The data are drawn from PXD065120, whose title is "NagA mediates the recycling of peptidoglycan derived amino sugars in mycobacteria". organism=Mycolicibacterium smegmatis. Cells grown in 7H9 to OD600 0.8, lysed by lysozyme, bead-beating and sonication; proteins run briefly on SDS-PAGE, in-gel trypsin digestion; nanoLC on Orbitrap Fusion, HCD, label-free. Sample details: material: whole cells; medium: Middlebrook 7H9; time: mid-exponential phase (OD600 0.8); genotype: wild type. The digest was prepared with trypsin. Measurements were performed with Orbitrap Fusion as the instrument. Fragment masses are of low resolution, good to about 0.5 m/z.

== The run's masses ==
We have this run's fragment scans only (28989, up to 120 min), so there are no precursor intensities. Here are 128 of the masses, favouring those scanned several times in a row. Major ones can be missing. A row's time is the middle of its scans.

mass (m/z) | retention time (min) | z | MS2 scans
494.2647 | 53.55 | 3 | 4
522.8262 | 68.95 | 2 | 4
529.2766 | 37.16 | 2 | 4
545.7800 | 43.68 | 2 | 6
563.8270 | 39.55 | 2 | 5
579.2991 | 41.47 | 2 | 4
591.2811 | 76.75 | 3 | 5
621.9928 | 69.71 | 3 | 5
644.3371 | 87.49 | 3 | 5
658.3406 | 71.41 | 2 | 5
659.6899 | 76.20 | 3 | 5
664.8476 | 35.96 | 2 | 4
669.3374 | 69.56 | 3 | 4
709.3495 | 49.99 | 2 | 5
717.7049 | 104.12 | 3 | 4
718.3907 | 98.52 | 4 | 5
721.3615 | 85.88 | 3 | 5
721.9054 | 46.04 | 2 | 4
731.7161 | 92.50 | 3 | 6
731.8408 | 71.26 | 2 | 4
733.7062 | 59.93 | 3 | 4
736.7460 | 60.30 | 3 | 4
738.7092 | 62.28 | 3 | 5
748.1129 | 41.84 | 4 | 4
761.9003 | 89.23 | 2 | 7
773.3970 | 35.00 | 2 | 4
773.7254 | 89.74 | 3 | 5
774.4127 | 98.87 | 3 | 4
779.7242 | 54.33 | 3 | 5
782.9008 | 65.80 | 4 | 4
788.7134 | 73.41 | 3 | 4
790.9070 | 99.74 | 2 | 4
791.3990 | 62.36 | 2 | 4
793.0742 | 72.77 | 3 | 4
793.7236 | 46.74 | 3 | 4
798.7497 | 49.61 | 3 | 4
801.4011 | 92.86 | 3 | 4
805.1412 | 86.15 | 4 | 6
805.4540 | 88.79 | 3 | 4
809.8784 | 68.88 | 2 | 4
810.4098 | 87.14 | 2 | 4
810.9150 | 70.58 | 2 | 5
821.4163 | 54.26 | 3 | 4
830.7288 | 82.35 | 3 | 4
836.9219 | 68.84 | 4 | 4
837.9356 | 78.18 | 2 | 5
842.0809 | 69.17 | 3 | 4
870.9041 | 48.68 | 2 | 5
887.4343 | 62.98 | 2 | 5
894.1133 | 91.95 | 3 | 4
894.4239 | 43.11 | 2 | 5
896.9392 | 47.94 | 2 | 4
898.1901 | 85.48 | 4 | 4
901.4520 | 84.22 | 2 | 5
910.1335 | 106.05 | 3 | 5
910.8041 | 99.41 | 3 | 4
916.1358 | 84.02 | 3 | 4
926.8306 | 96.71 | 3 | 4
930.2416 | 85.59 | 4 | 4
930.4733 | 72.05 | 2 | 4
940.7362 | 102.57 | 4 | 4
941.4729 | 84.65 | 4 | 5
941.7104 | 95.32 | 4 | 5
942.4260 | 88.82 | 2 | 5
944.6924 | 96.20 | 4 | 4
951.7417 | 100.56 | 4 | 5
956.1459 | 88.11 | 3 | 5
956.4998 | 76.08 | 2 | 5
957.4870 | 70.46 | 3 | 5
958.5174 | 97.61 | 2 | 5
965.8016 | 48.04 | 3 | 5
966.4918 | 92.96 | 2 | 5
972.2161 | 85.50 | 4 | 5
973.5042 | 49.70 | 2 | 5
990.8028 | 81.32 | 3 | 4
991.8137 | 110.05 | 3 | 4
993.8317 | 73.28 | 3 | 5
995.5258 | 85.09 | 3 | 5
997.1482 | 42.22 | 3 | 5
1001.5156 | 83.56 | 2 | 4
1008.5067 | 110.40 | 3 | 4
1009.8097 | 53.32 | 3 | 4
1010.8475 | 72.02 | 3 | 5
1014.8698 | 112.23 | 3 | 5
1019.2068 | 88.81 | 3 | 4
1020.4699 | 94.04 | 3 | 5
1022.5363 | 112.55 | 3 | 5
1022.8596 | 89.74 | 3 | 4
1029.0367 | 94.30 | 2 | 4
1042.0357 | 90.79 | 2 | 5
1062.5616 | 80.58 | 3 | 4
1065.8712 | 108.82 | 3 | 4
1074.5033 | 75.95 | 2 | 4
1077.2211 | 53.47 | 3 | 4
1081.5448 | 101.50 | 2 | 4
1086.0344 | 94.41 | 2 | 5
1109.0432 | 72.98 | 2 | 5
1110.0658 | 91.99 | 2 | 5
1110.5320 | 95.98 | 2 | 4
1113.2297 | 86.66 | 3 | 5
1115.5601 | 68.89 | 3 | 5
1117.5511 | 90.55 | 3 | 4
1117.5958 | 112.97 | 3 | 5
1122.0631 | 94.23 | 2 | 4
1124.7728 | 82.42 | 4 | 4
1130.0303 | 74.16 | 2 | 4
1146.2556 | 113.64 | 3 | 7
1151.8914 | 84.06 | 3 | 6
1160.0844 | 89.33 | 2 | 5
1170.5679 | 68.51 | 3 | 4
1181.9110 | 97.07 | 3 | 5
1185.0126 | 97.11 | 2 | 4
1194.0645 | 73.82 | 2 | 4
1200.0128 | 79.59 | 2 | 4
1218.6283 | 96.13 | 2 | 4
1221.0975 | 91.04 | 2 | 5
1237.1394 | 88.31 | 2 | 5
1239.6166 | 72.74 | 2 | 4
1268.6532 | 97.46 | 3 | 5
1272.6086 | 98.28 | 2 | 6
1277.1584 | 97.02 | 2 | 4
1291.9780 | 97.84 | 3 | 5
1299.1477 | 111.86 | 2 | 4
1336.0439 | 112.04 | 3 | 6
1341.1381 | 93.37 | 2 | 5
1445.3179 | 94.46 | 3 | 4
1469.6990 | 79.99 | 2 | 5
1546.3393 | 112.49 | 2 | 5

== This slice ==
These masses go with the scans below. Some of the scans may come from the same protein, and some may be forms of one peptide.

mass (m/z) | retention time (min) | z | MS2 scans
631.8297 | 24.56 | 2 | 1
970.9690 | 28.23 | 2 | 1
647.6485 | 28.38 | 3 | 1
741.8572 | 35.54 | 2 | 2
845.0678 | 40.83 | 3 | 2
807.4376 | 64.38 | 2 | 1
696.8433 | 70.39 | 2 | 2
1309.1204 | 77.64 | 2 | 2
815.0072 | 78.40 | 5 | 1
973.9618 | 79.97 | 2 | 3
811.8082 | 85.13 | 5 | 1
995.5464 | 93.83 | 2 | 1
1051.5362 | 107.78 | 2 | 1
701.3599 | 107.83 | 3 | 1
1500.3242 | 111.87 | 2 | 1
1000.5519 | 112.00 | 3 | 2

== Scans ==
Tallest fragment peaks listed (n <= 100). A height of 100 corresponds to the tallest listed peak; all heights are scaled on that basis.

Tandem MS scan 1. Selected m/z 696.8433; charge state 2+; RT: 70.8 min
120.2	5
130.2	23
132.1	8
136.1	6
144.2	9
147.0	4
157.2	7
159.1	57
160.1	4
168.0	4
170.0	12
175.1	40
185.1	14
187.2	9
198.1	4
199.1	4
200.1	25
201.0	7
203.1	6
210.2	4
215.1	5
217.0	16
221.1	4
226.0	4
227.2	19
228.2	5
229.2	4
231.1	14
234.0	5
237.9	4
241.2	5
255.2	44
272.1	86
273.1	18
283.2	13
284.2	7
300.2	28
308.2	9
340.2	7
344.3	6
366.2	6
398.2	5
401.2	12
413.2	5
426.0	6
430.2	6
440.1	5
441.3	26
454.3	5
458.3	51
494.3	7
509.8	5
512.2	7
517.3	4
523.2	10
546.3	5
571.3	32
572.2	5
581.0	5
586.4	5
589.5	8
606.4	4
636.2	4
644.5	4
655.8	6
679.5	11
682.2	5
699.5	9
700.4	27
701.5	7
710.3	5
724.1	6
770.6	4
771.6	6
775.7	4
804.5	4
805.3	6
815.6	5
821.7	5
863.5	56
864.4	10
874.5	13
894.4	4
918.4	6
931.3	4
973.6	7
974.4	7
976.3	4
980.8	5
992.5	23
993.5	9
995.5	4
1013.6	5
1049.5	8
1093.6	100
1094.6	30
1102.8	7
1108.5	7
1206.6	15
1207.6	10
Annotation: imm Y (136.1) | y1-H2O (157.2) | y1 (175.1) | a2 (272.1) | b2-NH3 (283.2) | b2 (300.2) | b3 (401.2) | y4-NH3 (441.3) | y4 (458.3) | b4-H2O (512.2) | y5 (571.3) | y5 13C (572.2) | y6 (700.4) | y6 13C (701.5) | y7 (863.5) | y7 13C (864.4) | y8 (992.5) | y8 13C (993.5) | y9 (1093.6) | y9 13C (1094.6) | y10 (1206.6) | y10 13C (1207.6)
Peptide: WLTEYEIPADR, 0.99
Protein: PgPepO oligopeptidase Metallo peptidase MEROPS family M13 (MSMEI_0227, I7FCS2)

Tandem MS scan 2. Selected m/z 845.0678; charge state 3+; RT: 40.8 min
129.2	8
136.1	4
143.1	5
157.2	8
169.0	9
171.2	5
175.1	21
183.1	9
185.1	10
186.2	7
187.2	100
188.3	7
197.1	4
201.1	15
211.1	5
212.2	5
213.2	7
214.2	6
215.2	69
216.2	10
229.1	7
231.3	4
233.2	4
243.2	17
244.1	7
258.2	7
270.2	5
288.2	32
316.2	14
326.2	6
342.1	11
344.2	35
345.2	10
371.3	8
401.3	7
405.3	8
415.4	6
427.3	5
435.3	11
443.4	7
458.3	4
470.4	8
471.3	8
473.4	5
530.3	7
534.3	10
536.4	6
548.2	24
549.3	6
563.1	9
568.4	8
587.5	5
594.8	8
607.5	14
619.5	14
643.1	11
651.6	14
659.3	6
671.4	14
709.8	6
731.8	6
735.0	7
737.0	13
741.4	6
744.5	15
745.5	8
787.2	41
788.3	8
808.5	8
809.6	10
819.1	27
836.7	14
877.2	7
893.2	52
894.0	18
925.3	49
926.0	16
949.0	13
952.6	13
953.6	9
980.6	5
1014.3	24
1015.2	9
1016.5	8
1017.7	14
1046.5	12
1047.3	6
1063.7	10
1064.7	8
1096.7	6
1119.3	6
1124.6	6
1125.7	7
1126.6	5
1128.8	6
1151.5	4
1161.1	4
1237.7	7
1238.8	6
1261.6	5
Annotation: imm Y (136.1) | y1-H2O (157.2) | y1 (175.1) | a2 (187.2) | b2-H2O (197.1) | b2 (215.2) | a3 (316.2) | b3-H2O (326.2) | b3 (344.2) | y3 (435.3) | b4 (443.4) | y4 (534.3) | y11^2 (651.6) | y5 (671.4) | b22^3 (787.2) | y6 (808.5) | y14^2 (819.1) | y16^2 (925.3) | y8 (1016.5) | y18^2 (1017.7)
Peptide: TLEVGGQPDGYDIGDAHHHVLM[Oxidation]R, 0.99
Protein: Citrate (Pro-3S)-lyase (MSMEI_4937, I7GDG4)

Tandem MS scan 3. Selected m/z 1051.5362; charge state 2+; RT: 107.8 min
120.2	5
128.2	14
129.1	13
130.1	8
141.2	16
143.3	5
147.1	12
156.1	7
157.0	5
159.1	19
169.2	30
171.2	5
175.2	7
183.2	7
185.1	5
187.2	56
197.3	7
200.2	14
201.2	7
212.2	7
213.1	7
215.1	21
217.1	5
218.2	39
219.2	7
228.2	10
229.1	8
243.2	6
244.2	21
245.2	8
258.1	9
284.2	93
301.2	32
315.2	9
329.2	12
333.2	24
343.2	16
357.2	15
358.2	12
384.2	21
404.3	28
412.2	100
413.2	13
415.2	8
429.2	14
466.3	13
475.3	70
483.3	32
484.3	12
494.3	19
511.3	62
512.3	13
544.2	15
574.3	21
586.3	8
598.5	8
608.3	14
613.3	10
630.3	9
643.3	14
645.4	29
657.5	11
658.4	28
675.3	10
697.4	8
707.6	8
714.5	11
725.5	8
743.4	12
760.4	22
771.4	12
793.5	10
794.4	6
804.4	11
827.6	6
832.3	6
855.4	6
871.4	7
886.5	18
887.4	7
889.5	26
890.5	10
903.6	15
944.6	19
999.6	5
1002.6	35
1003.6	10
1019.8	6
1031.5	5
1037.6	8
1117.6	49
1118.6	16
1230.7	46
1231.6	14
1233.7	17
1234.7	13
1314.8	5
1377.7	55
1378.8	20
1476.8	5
Annotation: imm F (120.2) | y1 (147.1) | a2 (187.2) | b2-H2O (197.3) | y2-H2O (200.2) | b2 (215.1) | y2 (218.2) | a3 (284.2) | y3-H2O (315.2) | y3 (333.2) | y4 (404.3) | y5 (475.3) | y6 (574.3) | b6-H2O (608.3) | y7 (645.4) | a7 (697.4) | b7 (725.5) | y8-NH3 (743.4) | y8 (760.4) | b8-NH3 (855.4) | y9-H2O (871.4) | y9 (889.5) | y9 13C (890.5) | y18^2 (944.6) | y10 (1002.6) | y10 13C (1003.6) | y11 (1117.6) | y11 13C (1118.6) | y12 (1230.7) | y12 13C (1231.6) | a12 (1314.8) | y13 (1377.7) | y13 13C (1378.8) | y14 (1476.8)
Peptide: TLPADQVFLDLEDAVAADAK, 0.99
Protein: Citrate (Pro-3S)-lyase (MSMEI_4937, I7GDG4)

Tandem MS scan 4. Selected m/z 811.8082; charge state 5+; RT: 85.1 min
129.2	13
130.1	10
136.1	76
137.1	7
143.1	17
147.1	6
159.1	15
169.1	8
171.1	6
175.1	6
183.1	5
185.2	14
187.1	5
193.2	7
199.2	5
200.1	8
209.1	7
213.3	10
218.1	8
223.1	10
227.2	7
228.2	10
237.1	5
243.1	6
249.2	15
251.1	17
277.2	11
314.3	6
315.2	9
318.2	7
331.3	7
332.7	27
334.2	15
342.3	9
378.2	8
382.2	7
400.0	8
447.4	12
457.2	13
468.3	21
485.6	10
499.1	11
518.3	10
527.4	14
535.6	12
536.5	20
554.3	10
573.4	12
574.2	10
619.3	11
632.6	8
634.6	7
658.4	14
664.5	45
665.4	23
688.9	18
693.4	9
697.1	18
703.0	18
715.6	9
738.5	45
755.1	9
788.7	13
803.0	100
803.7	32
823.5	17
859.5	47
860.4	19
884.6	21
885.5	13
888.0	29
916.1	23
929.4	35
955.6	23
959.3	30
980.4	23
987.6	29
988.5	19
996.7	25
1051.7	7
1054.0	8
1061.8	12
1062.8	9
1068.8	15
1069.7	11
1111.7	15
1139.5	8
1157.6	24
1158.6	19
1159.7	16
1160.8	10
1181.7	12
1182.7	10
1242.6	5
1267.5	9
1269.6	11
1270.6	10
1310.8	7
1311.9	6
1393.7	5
Annotation: y1-H2O (129.2) | imm Y (136.1) | y1 (147.1) | y2 (218.1) | a2 (249.2) | b2 (277.2) | y3-NH3 (314.3) | y3 (331.3) | y6^2 (332.7) | y4 (468.3) | b4 (527.4) | b5 (658.4) | y6 (664.5) | y6 13C (665.4) | b21^3 (803.7) | y8 (884.6) | y8 13C (885.5) | y24^3 (929.4) | y9 (955.6) | b9 (987.6) | b9 13C (988.5) | y10-NH3 (1051.7) | y10 (1068.8) | y10 13C (1069.7) | b11 (1157.6) | b11 13C (1158.6) | y11 (1181.7) | y11 13C (1182.7) | y12 (1310.8) | y12 13C (1311.9)
Peptide: YLLHMGQSGIGLPDESYFRDEQHAEILAGYPVHIAK, 0.99
Protein: PgPepO oligopeptidase Metallo peptidase MEROPS family M13 (MSMEI_0227, I7FCS2)

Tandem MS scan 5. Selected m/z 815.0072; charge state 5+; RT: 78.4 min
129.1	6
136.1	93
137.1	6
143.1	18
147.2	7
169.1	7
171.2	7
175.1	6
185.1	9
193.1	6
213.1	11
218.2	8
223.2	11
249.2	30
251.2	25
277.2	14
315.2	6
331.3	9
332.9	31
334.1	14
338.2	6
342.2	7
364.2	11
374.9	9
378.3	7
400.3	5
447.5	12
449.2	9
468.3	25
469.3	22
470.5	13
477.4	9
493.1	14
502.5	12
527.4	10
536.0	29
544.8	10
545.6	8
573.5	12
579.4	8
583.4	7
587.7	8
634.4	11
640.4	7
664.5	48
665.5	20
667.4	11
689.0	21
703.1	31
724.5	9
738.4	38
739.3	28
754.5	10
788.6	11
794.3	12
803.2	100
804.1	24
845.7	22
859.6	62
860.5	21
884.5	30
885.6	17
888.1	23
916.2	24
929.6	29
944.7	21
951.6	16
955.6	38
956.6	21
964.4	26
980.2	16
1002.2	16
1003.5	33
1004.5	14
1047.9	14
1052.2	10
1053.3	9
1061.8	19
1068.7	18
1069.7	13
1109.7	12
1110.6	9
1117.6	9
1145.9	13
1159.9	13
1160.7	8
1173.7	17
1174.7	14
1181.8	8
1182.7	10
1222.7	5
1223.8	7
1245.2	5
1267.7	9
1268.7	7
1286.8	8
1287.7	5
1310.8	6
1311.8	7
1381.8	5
Compared with scan 4, this peptide measures about 15.99 Da heavier. The peaks in common include that scan's y4, y6, y6^2, y8, y9, y10, y11 and y12. Moved by the same mass: scan 4's b9 to 1003.5, b11 to 1173.7.
Annotation: y1-H2O (129.1) | imm Y (136.1) | y1 (147.2) | y2 (218.2) | a2 (249.2) | b2 (277.2) | y3 (331.3) | y6^2 (332.9) | y4 (468.3) | b9^2 (502.5) | b4 (527.4) | y6 (664.5) | y6 13C (665.5) | b7 (859.6) | b7 13C (860.5) | y8 (884.5) | y8 13C (885.6) | y9 (955.6) | y9 13C (956.6) | b26^3 (1002.2) | b9 (1003.5) | b9 13C (1004.5) | y10 (1068.7) | y10 13C (1069.7) | b11 (1173.7) | b11 13C (1174.7) | y11 (1181.8) | y21^2 (1222.7) | b12 (1286.8) | b12 13C (1287.7) | y12 (1310.8) | y13 (1381.8)
Peptide: YLLHM[Oxidation]GQSGIGLPDESYFRDEQHAEILAGYPVHIAK, 0.99
Protein: PgPepO oligopeptidase Metallo peptidase MEROPS family M13 (MSMEI_0227, I7FCS2)

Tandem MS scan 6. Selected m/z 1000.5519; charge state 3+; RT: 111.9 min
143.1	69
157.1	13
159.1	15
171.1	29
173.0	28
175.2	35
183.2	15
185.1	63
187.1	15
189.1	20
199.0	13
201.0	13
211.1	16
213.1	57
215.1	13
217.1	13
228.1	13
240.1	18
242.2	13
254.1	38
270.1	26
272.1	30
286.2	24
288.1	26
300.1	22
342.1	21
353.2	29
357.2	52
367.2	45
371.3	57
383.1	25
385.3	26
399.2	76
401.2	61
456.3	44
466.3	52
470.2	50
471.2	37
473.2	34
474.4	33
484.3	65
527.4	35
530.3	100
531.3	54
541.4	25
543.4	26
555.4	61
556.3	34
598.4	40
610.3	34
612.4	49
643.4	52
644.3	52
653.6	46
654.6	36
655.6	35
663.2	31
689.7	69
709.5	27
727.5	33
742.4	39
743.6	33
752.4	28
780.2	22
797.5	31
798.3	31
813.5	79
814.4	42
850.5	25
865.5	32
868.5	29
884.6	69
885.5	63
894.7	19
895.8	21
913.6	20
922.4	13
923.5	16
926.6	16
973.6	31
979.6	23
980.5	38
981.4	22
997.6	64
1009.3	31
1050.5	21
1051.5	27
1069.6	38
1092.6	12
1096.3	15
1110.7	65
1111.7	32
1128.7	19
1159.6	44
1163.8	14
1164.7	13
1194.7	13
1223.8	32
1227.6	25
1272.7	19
Annotation: a2 (143.1) | y1-H2O (157.1) | b2 (171.1) | y1 (175.2) | y2-NH3 (286.2) | y4 (473.2) | y5 (530.3) | y6 (643.4) | a7 (709.5) | y7 (742.4) | y8 (813.5) | y8 13C (814.4) | y9 (884.6) | b9 or y10-H2O (979.6) | y10 (997.6) | b11 (1163.8)
Peptide: GLQPLLDELALIDAAPDADALAAVLGGLQR, 0.90
Protein: PgPepO oligopeptidase Metallo peptidase MEROPS family M13 (MSMEI_0227, I7FCS2)

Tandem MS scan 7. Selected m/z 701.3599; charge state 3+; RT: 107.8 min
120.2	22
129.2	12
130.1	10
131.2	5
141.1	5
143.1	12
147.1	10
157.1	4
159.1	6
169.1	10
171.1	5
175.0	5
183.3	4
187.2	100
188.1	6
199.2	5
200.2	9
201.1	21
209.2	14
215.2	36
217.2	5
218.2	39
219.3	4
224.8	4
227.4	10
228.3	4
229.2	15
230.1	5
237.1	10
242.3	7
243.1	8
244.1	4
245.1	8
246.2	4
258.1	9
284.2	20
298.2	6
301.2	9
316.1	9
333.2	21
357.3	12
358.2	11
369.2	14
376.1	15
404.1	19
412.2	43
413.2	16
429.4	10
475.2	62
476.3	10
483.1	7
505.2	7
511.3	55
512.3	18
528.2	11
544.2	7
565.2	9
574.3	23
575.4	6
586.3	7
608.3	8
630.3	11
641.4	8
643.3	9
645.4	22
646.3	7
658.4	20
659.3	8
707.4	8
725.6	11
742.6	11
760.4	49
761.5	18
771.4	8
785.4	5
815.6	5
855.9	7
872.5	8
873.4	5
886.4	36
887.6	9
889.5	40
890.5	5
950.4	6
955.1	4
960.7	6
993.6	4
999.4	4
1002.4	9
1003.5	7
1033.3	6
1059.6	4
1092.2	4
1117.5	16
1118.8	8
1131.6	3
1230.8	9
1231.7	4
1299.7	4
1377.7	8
Same neutral mass as scan 3, at another charge and at about the same time. Recurring here: that scan's y6, y7, y8, y9, y10, y11, y12 and y13.
Annotation: imm F (120.2) | y1-H2O (129.2) | y1 (147.1) | a2 (187.2) | y2-H2O (200.2) | y2-NH3 (201.1) | b2 (215.2) | y2 (218.2) | a3 (284.2) | y3 (333.2) | y4 (404.1) | y5 (475.2) | y5 13C (476.3) | y6 (574.3) | y6 13C (575.4) | b6-H2O (608.3) | y7 (645.4) | y7 13C (646.3) | b7-H2O (707.4) | b7 (725.6) | y8 (760.4) | y8 13C (761.5) | b8 (872.5) | b8 13C (873.4) | y9 (889.5) | y9 13C (890.5) | y10 (1002.4) | y10 13C (1003.5) | y11 (1117.5) | y12 (1230.8) | y12 13C (1231.7) | y13 (1377.7)
Peptide: TLPADQVFLDLEDAVAADAK, 0.99
Protein: Citrate (Pro-3S)-lyase (MSMEI_4937, I7GDG4)

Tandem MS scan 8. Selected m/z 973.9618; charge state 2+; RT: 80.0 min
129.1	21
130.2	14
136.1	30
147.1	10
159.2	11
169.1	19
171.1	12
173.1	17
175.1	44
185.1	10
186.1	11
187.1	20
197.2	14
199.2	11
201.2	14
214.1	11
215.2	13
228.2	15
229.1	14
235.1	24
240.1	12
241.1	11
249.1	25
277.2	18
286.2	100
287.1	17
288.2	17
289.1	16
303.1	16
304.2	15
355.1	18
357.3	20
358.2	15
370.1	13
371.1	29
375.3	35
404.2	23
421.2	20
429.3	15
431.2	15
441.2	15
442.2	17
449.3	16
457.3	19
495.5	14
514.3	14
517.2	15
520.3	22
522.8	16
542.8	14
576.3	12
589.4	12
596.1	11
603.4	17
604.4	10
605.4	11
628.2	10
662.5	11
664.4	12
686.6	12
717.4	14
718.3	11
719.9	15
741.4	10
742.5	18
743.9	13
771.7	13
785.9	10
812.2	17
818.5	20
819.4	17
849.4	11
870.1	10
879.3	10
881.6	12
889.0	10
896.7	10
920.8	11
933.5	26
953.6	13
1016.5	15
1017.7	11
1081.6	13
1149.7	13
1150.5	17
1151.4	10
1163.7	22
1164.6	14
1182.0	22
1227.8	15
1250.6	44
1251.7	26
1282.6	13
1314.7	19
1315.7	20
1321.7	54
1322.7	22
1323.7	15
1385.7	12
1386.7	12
Annotation: imm Y (136.1) | b2 (171.1) | y1 (175.1) | b3 (286.2) | y2 (304.2) | y3 (375.3) | y5 (589.4) | a6 (605.4) | y6 (717.4) | y7 (818.5) | b8-H2O (849.4) | y15^2 (889.0) | y8 (933.5) | y11 (1314.7) | y12 (1385.7) | y12 13C (1386.7)
Peptide: IGDLYASFM[Oxidation]DTQTIAER, 0.99
Protein: PgPepO oligopeptidase Metallo peptidase MEROPS family M13 (MSMEI_0227, I7FCS2)

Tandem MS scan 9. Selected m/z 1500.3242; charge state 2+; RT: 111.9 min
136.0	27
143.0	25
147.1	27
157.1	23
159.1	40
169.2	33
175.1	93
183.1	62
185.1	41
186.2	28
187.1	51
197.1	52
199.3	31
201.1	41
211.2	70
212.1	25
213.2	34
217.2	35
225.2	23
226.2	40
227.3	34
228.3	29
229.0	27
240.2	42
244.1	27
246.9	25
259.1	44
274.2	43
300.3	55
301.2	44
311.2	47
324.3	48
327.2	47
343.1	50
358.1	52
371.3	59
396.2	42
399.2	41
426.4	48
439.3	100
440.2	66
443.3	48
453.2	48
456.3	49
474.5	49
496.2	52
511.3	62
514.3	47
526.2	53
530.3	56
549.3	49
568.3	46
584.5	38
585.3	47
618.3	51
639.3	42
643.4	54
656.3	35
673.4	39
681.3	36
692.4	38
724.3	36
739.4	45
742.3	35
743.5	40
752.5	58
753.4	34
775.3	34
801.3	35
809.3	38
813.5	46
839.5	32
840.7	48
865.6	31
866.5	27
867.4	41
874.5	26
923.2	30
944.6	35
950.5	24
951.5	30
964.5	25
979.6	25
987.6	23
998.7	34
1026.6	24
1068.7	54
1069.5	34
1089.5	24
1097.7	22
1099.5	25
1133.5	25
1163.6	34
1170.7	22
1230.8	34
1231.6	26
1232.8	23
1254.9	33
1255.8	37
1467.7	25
Same neutral mass as scan 6, at another charge and at about the same time. Shared peaks include that scan's b11, y1, y5, y6, y7 and y8.
Annotation: a2 (143.0) | y1-H2O (157.1) | y1 (175.1) | b4 (396.2) | y5 (530.3) | y6 (643.4) | y7 (742.3) | y8 (813.5) | a9 (951.5) | b9 (979.6) | y11 (1068.7) | b11 (1163.6) | y13 (1254.9)
Peptide: GLQPLLDELALIDAAPDADALAAVLGGLQR, 0.90
Protein: PgPepO oligopeptidase Metallo peptidase MEROPS family M13 (MSMEI_0227, I7FCS2)

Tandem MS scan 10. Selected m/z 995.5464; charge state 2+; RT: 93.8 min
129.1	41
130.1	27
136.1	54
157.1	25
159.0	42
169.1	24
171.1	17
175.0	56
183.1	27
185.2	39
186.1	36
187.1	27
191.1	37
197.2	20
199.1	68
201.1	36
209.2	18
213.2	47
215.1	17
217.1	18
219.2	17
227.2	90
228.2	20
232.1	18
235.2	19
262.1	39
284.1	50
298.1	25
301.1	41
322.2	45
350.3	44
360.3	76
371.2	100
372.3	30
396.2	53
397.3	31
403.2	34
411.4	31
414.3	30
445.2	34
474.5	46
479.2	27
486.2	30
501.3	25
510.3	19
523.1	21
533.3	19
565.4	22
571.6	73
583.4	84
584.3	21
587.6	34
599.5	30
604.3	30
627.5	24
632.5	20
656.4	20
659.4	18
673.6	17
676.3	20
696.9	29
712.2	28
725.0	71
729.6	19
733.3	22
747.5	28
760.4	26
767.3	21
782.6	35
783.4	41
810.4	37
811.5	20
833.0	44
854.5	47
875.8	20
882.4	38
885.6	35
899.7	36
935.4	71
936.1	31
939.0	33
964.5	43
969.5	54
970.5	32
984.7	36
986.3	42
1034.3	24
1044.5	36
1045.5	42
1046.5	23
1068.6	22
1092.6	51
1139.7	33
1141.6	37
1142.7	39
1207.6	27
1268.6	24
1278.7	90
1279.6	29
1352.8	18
Annotation: y1-H2O (157.1) | y1 (175.0) | a2 (199.1) | b2-H2O (209.2) | b2 (227.2) | y3 (403.2) | y10^2 (604.3) | y13^2 (725.0) | y14^2 (782.6) | b8 (783.4) | y15^2 (833.0) | y16^2 (882.4) | y17^2 (939.0) | y8 (964.5) | precursor-H2O^2 (986.3) | y9 (1092.6) | y10 (1207.6) | y11 (1278.7) | y11 13C (1279.6)
Peptide: LIVTDGIADKFTEALVER, 0.99
Protein: Aldehyde dehydrogenase, thermostable (MSMEG_6687, A0R6V7)

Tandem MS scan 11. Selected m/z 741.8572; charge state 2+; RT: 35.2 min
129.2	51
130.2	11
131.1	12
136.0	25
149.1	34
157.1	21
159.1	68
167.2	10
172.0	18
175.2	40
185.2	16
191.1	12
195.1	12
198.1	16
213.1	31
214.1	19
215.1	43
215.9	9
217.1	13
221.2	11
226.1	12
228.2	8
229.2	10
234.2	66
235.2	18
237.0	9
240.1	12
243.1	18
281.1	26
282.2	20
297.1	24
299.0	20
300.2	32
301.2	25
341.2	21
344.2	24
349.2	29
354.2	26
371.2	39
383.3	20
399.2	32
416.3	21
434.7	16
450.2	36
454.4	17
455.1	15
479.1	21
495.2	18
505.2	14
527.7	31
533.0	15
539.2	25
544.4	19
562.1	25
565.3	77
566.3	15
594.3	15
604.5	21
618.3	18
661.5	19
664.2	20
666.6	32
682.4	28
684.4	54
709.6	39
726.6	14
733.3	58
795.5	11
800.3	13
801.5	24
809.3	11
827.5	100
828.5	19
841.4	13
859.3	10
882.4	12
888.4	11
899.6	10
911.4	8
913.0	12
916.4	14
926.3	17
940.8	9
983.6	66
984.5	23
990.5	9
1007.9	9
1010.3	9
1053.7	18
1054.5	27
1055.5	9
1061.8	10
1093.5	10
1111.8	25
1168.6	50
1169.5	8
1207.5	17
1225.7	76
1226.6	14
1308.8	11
Annotation: y1-H2O (129.2) | a2 (131.1) | imm Y (136.0) | b2 (159.1) | y2 (234.2) | a5 (344.2) | y3 (349.2) | b5-H2O (354.2) | y4 (450.2) | y5 (565.3) | y5 13C (566.3) | y6 (664.2) | precursor-H2O^2 (733.3) | b10-H2O (801.5) | y7 (827.5) | y7 13C (828.5) | y9 (983.6) | y9 13C (984.5) | y10 (1054.5) | y10 13C (1055.5) | y12 (1168.6) | y12 13C (1169.5) | y13 (1225.7) | y13 13C (1226.6)
Peptide: TGVGGGAGVYVDTDSK, 0.99
Protein: PgPepO oligopeptidase Metallo peptidase MEROPS family M13 (MSMEI_0227, I7FCS2)

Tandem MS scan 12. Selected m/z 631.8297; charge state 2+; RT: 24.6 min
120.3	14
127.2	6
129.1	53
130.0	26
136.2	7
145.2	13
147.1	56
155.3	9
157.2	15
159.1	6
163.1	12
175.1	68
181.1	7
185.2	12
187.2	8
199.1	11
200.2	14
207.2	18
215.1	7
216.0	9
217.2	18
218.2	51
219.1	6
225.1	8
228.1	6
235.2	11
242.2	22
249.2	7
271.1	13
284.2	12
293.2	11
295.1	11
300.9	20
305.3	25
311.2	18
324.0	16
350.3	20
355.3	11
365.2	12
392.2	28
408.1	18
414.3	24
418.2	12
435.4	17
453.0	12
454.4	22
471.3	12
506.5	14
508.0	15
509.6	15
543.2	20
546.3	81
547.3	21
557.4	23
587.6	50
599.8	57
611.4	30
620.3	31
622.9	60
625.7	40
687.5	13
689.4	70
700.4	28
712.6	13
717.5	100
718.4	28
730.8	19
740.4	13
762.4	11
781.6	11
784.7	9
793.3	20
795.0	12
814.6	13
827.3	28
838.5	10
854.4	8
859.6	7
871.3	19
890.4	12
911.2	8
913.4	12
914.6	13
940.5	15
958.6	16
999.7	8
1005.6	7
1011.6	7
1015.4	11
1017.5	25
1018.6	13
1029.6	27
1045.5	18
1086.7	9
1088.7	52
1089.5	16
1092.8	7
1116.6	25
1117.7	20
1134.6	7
Annotation: a1 (129.1) | y1 (147.1) | y2-H2O (200.2) | y2 (218.2) | y3 (305.3) | y4 (392.2) | b3 (418.2) | y6 (546.3) | y6 13C (547.3) | precursor-H2O^2 (622.9) | b6-NH3 (700.4) | b6 (717.5) | b6 13C (718.4) | b7 (814.6) | b8-NH3 (854.4) | b8 (871.3) | b9-H2O (940.5) | b9 (958.6) | y10 (1005.6) | b10 (1045.5) | b11 (1116.6) | b11 13C (1117.7)
Peptide: RTC[Carbamidomethyl]LSVPGSSAK, 0.99
Protein: Citrate (Pro-3S)-lyase (MSMEI_4937, I7GDG4)

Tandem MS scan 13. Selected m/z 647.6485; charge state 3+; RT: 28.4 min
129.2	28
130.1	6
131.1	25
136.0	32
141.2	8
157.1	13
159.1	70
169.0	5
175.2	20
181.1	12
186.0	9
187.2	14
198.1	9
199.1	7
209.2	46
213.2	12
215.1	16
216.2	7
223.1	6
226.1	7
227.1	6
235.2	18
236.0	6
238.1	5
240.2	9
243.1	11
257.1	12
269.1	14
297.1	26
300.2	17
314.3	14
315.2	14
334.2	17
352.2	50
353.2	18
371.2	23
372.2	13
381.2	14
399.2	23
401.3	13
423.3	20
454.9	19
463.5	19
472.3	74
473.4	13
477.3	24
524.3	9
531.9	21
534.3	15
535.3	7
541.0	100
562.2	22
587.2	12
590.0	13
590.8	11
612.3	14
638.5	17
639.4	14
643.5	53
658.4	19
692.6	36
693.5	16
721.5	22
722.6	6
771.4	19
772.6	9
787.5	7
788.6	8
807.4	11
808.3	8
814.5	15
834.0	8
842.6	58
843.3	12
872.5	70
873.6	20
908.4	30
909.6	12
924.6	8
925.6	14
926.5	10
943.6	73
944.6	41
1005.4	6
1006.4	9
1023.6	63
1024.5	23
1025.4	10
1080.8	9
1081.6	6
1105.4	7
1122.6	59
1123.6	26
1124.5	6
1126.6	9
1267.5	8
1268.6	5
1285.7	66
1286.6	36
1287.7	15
Relative to scan 11, the neutral mass is about 458.22 Da heavier. Recurring here: that scan's b2. Moved by the same mass: that scan's y2 to 692.6 (y6 here), y3 to 807.4 (y7 here), y4 to 908.4 (y8 here), y5 to 1023.6 (y9 here), y6 to 1122.6 (y10 here).
Annotation: a2 (131.1) | imm Y (136.0) | y1-H2O (157.1) | b2 (159.1) | y1 (175.2) | b3-H2O (240.2) | a6 or b10-H2O^2 (401.3) | y8^2 (454.9) | a7 (472.3) | y4 (477.3) | y15^3 (524.3) | y10^2 or y17^3 (562.2) | y11^2 (643.5) | y6 (692.6) | y6 13C (693.5) | y13^2 (721.5) | y7 (807.4) | y17^2 (842.6) | y8 (908.4) | y8 13C (909.6) | y9-H2O (1005.4) | y9 (1023.6) | y9 13C (1024.5) | y10 (1122.6) | y10 13C (1123.6) | y11 (1285.7) | y11 13C (1286.6)
Peptide: TGVGGGAGVYVDTDSKNSTR, 0.99
Protein: PgPepO oligopeptidase Metallo peptidase MEROPS family M13 (MSMEI_0227, I7FCS2)

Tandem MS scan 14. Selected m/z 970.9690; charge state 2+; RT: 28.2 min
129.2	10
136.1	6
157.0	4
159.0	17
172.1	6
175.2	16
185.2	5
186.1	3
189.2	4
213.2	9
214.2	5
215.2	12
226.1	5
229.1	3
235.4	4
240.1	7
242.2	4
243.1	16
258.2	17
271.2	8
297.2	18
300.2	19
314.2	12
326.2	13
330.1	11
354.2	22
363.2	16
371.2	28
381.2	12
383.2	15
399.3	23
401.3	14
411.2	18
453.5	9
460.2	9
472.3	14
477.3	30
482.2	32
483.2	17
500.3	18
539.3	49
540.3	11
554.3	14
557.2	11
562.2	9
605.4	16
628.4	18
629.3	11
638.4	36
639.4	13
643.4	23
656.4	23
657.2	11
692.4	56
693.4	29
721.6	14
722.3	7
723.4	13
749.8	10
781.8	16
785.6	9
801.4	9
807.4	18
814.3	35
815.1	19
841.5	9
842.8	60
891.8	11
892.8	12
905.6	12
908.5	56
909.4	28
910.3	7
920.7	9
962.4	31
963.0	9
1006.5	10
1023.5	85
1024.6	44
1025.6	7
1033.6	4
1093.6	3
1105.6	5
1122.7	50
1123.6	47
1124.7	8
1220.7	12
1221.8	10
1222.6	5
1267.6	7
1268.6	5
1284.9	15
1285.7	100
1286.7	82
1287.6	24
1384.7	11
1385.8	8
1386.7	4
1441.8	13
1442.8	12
Same neutral mass as scan 13, in a different charge state and at about the same time. Recurring here: scan 13's y7, y8, y9, y10, y11, y11^2, y13^2 and y17^2.
Annotation: imm Y (136.1) | b2 (159.0) | y1 (175.2) | b3-H2O (240.1) | b3 (258.2) | b4-H2O (297.2) | b5-H2O (354.2) | y3 (363.2) | a6 (401.3) | b6-H2O (411.2) | a7 (472.3) | y4 (477.3) | b7 (500.3) | b8-H2O (539.3) | b8-H2O 13C (540.3) | b8 (557.2) | y5 (605.4) | a9 (628.4) | b9-H2O (638.4) | b9-H2O 13C (639.4) | y11^2 (643.4) | b9 (656.4) | b9 13C (657.2) | y6 (692.4) | y6 13C (693.4) | y13^2 (721.6) | y15^2 (785.6) | b10-H2O (801.4) | y7 (807.4) | y16^2 (814.3) | y17^2 (842.8) | y8 (908.5) | y8 13C (909.4) | y19^2 (920.7) | precursor-H2O^2 (962.4) | y9-NH3 (1006.5) | y9 (1023.5) | y9 13C (1024.6) | b12 (1033.6) | y10-NH3 (1105.6) | y10 (1122.7) | y11-H2O (1267.6) | y11 (1285.7) | y11 13C (1286.7) | y12 (1384.7) | y12 13C (1385.8) | y13 (1441.8) | y13 13C (1442.8)
Peptide: TGVGGGAGVYVDTDSKNSTR, 0.99
Protein: PgPepO oligopeptidase Metallo peptidase MEROPS family M13 (MSMEI_0227, I7FCS2)

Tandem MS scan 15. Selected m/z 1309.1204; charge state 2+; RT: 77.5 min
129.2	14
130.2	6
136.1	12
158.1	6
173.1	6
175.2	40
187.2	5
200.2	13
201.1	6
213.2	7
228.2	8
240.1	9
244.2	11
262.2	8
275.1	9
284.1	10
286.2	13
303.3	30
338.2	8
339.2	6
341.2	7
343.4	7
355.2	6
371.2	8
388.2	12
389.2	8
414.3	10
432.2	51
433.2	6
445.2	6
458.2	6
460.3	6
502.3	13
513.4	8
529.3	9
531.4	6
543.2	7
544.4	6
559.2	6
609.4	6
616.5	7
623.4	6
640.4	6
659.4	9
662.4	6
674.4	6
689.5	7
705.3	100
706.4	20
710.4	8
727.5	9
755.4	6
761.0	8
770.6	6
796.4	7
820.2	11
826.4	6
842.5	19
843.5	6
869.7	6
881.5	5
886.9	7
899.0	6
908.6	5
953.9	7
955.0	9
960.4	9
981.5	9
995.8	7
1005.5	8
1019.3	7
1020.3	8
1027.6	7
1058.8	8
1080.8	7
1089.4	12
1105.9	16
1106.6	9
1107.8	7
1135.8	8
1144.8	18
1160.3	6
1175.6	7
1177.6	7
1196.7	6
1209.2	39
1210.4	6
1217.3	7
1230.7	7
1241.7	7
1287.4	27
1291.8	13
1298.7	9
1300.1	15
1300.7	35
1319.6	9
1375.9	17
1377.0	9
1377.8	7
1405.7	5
Annotation: y1-NH3 (158.1) | a2 (173.1) | y1 (175.2) | b2 (201.1) | y2-NH3 (286.2) | y2 (303.3) | y3-H2O (414.3) | y3 (432.2) | y3 13C (433.2) | b4 (458.2) | y4-H2O (529.3) | a5 (543.2) | y6 (705.3) | y6 13C (706.4) | b6-NH3 (710.4) | b6 (727.5) | y7 (820.2) | b7 (842.5) | b7 13C (843.5) | y21^2 (1080.8) | y11-NH3 (1089.4) | y22-H2O^2 (1135.8) | y22^2 (1144.8) | y12 (1177.6) | y23^2 (1209.2) | b11 (1298.7) | precursor-H2O^2 (1300.1) | y14 (1319.6)
Peptide: AEEQIRDLITEAAASGAADGTDEQR, 0.99
Protein: PgPepO oligopeptidase Metallo peptidase MEROPS family M13 (MSMEI_0227, I7FCS2)

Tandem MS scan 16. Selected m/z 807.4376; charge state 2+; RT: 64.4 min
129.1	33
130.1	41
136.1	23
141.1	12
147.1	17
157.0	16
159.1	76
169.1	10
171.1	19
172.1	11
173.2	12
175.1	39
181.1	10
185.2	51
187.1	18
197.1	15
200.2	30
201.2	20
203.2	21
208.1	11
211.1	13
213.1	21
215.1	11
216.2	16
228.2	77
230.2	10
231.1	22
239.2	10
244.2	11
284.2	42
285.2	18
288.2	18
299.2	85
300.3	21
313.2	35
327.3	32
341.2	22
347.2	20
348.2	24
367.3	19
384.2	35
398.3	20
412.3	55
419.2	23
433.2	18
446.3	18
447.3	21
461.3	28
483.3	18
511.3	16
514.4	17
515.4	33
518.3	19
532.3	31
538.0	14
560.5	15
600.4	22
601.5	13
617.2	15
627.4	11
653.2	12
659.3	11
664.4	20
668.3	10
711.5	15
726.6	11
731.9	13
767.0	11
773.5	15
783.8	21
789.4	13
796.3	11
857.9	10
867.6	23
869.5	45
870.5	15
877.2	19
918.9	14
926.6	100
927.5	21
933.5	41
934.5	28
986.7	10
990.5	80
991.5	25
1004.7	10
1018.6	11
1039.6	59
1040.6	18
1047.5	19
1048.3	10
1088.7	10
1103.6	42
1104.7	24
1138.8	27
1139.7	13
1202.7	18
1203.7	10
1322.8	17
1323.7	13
Annotation: y1 (175.1) | a2 (200.2) | b2-NH3 (211.1) | b2 (228.2) | y2 (288.2) | b3 (299.2) | b4 (412.3) | y4 (446.3) | a5 (483.3) | b5 (511.3) | y6 (664.4) | y9 (933.5) | y9 13C (934.5) | y10 (990.5) | y10 13C (991.5) | y11 (1103.6) | y11 13C (1104.7) | y12 (1202.7) | y12 13C (1203.7)
Peptide: VQALVLGPGDM[Oxidation]AASLR, 0.99
Protein: Citrate (Pro-3S)-lyase (MSMEI_4937, I7GDG4)

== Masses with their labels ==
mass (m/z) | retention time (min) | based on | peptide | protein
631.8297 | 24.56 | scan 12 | RTC[Carbamidomethyl]LSVPGSSAK | Citrate (Pro-3S)-lyase (I7GDG4)
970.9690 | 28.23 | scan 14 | TGVGGGAGVYVDTDSKNSTR | PgPepO oligopeptidase Metallo peptidase MEROPS family M13 (I7FCS2)
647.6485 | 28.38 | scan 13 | TGVGGGAGVYVDTDSKNSTR | PgPepO oligopeptidase Metallo peptidase MEROPS family M13 (I7FCS2)
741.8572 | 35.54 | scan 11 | TGVGGGAGVYVDTDSK | PgPepO oligopeptidase Metallo peptidase MEROPS family M13 (I7FCS2)
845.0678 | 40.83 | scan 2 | TLEVGGQPDGYDIGDAHHHVLM[Oxidation]R | Citrate (Pro-3S)-lyase (I7GDG4)
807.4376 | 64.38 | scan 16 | VQALVLGPGDM[Oxidation]AASLR | Citrate (Pro-3S)-lyase (I7GDG4)
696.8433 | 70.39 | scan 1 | WLTEYEIPADR | PgPepO oligopeptidase Metallo peptidase MEROPS family M13 (I7FCS2)
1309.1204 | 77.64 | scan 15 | AEEQIRDLITEAAASGAADGTDEQR | PgPepO oligopeptidase Metallo peptidase MEROPS family M13 (I7FCS2)
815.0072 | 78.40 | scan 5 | YLLHM[Oxidation]GQSGIGLPDESYFRDEQHAEILAGYPVHIAK | PgPepO oligopeptidase Metallo peptidase MEROPS family M13 (I7FCS2)
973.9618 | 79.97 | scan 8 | IGDLYASFM[Oxidation]DTQTIAER | PgPepO oligopeptidase Metallo peptidase MEROPS family M13 (I7FCS2)
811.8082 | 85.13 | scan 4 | YLLHMGQSGIGLPDESYFRDEQHAEILAGYPVHIAK | PgPepO oligopeptidase Metallo peptidase MEROPS family M13 (I7FCS2)
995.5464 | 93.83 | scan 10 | LIVTDGIADKFTEALVER | Aldehyde dehydrogenase, thermostable (A0R6V7)
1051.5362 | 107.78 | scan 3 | TLPADQVFLDLEDAVAADAK | Citrate (Pro-3S)-lyase (I7GDG4)
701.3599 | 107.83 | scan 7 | TLPADQVFLDLEDAVAADAK | Citrate (Pro-3S)-lyase (I7GDG4)
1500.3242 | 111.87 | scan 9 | GLQPLLDELALIDAAPDADALAAVLGGLQR | PgPepO oligopeptidase Metallo peptidase MEROPS family M13 (I7FCS2)
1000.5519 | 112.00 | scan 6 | GLQPLLDELALIDAAPDADALAAVLGGLQR | PgPepO oligopeptidase Metallo peptidase MEROPS family M13 (I7FCS2)

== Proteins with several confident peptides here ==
- Scans 1, 4, 5, 6, 8, 9, 11, 13, 14 and 15: 7 peptides of PgPepO oligopeptidase Metallo peptidase MEROPS family M13 (MSMEI_0227, I7FCS2). These scans cover residues 41-51 and 64-191 of its 666 residues.
- Scans 2, 3, 7, 12 and 16: 4 peptides of Citrate (Pro-3S)-lyase (MSMEI_4937, I7GDG4). These scans cover residues 18-29, 36-55, 162-177 and 180-202 of its 327 residues.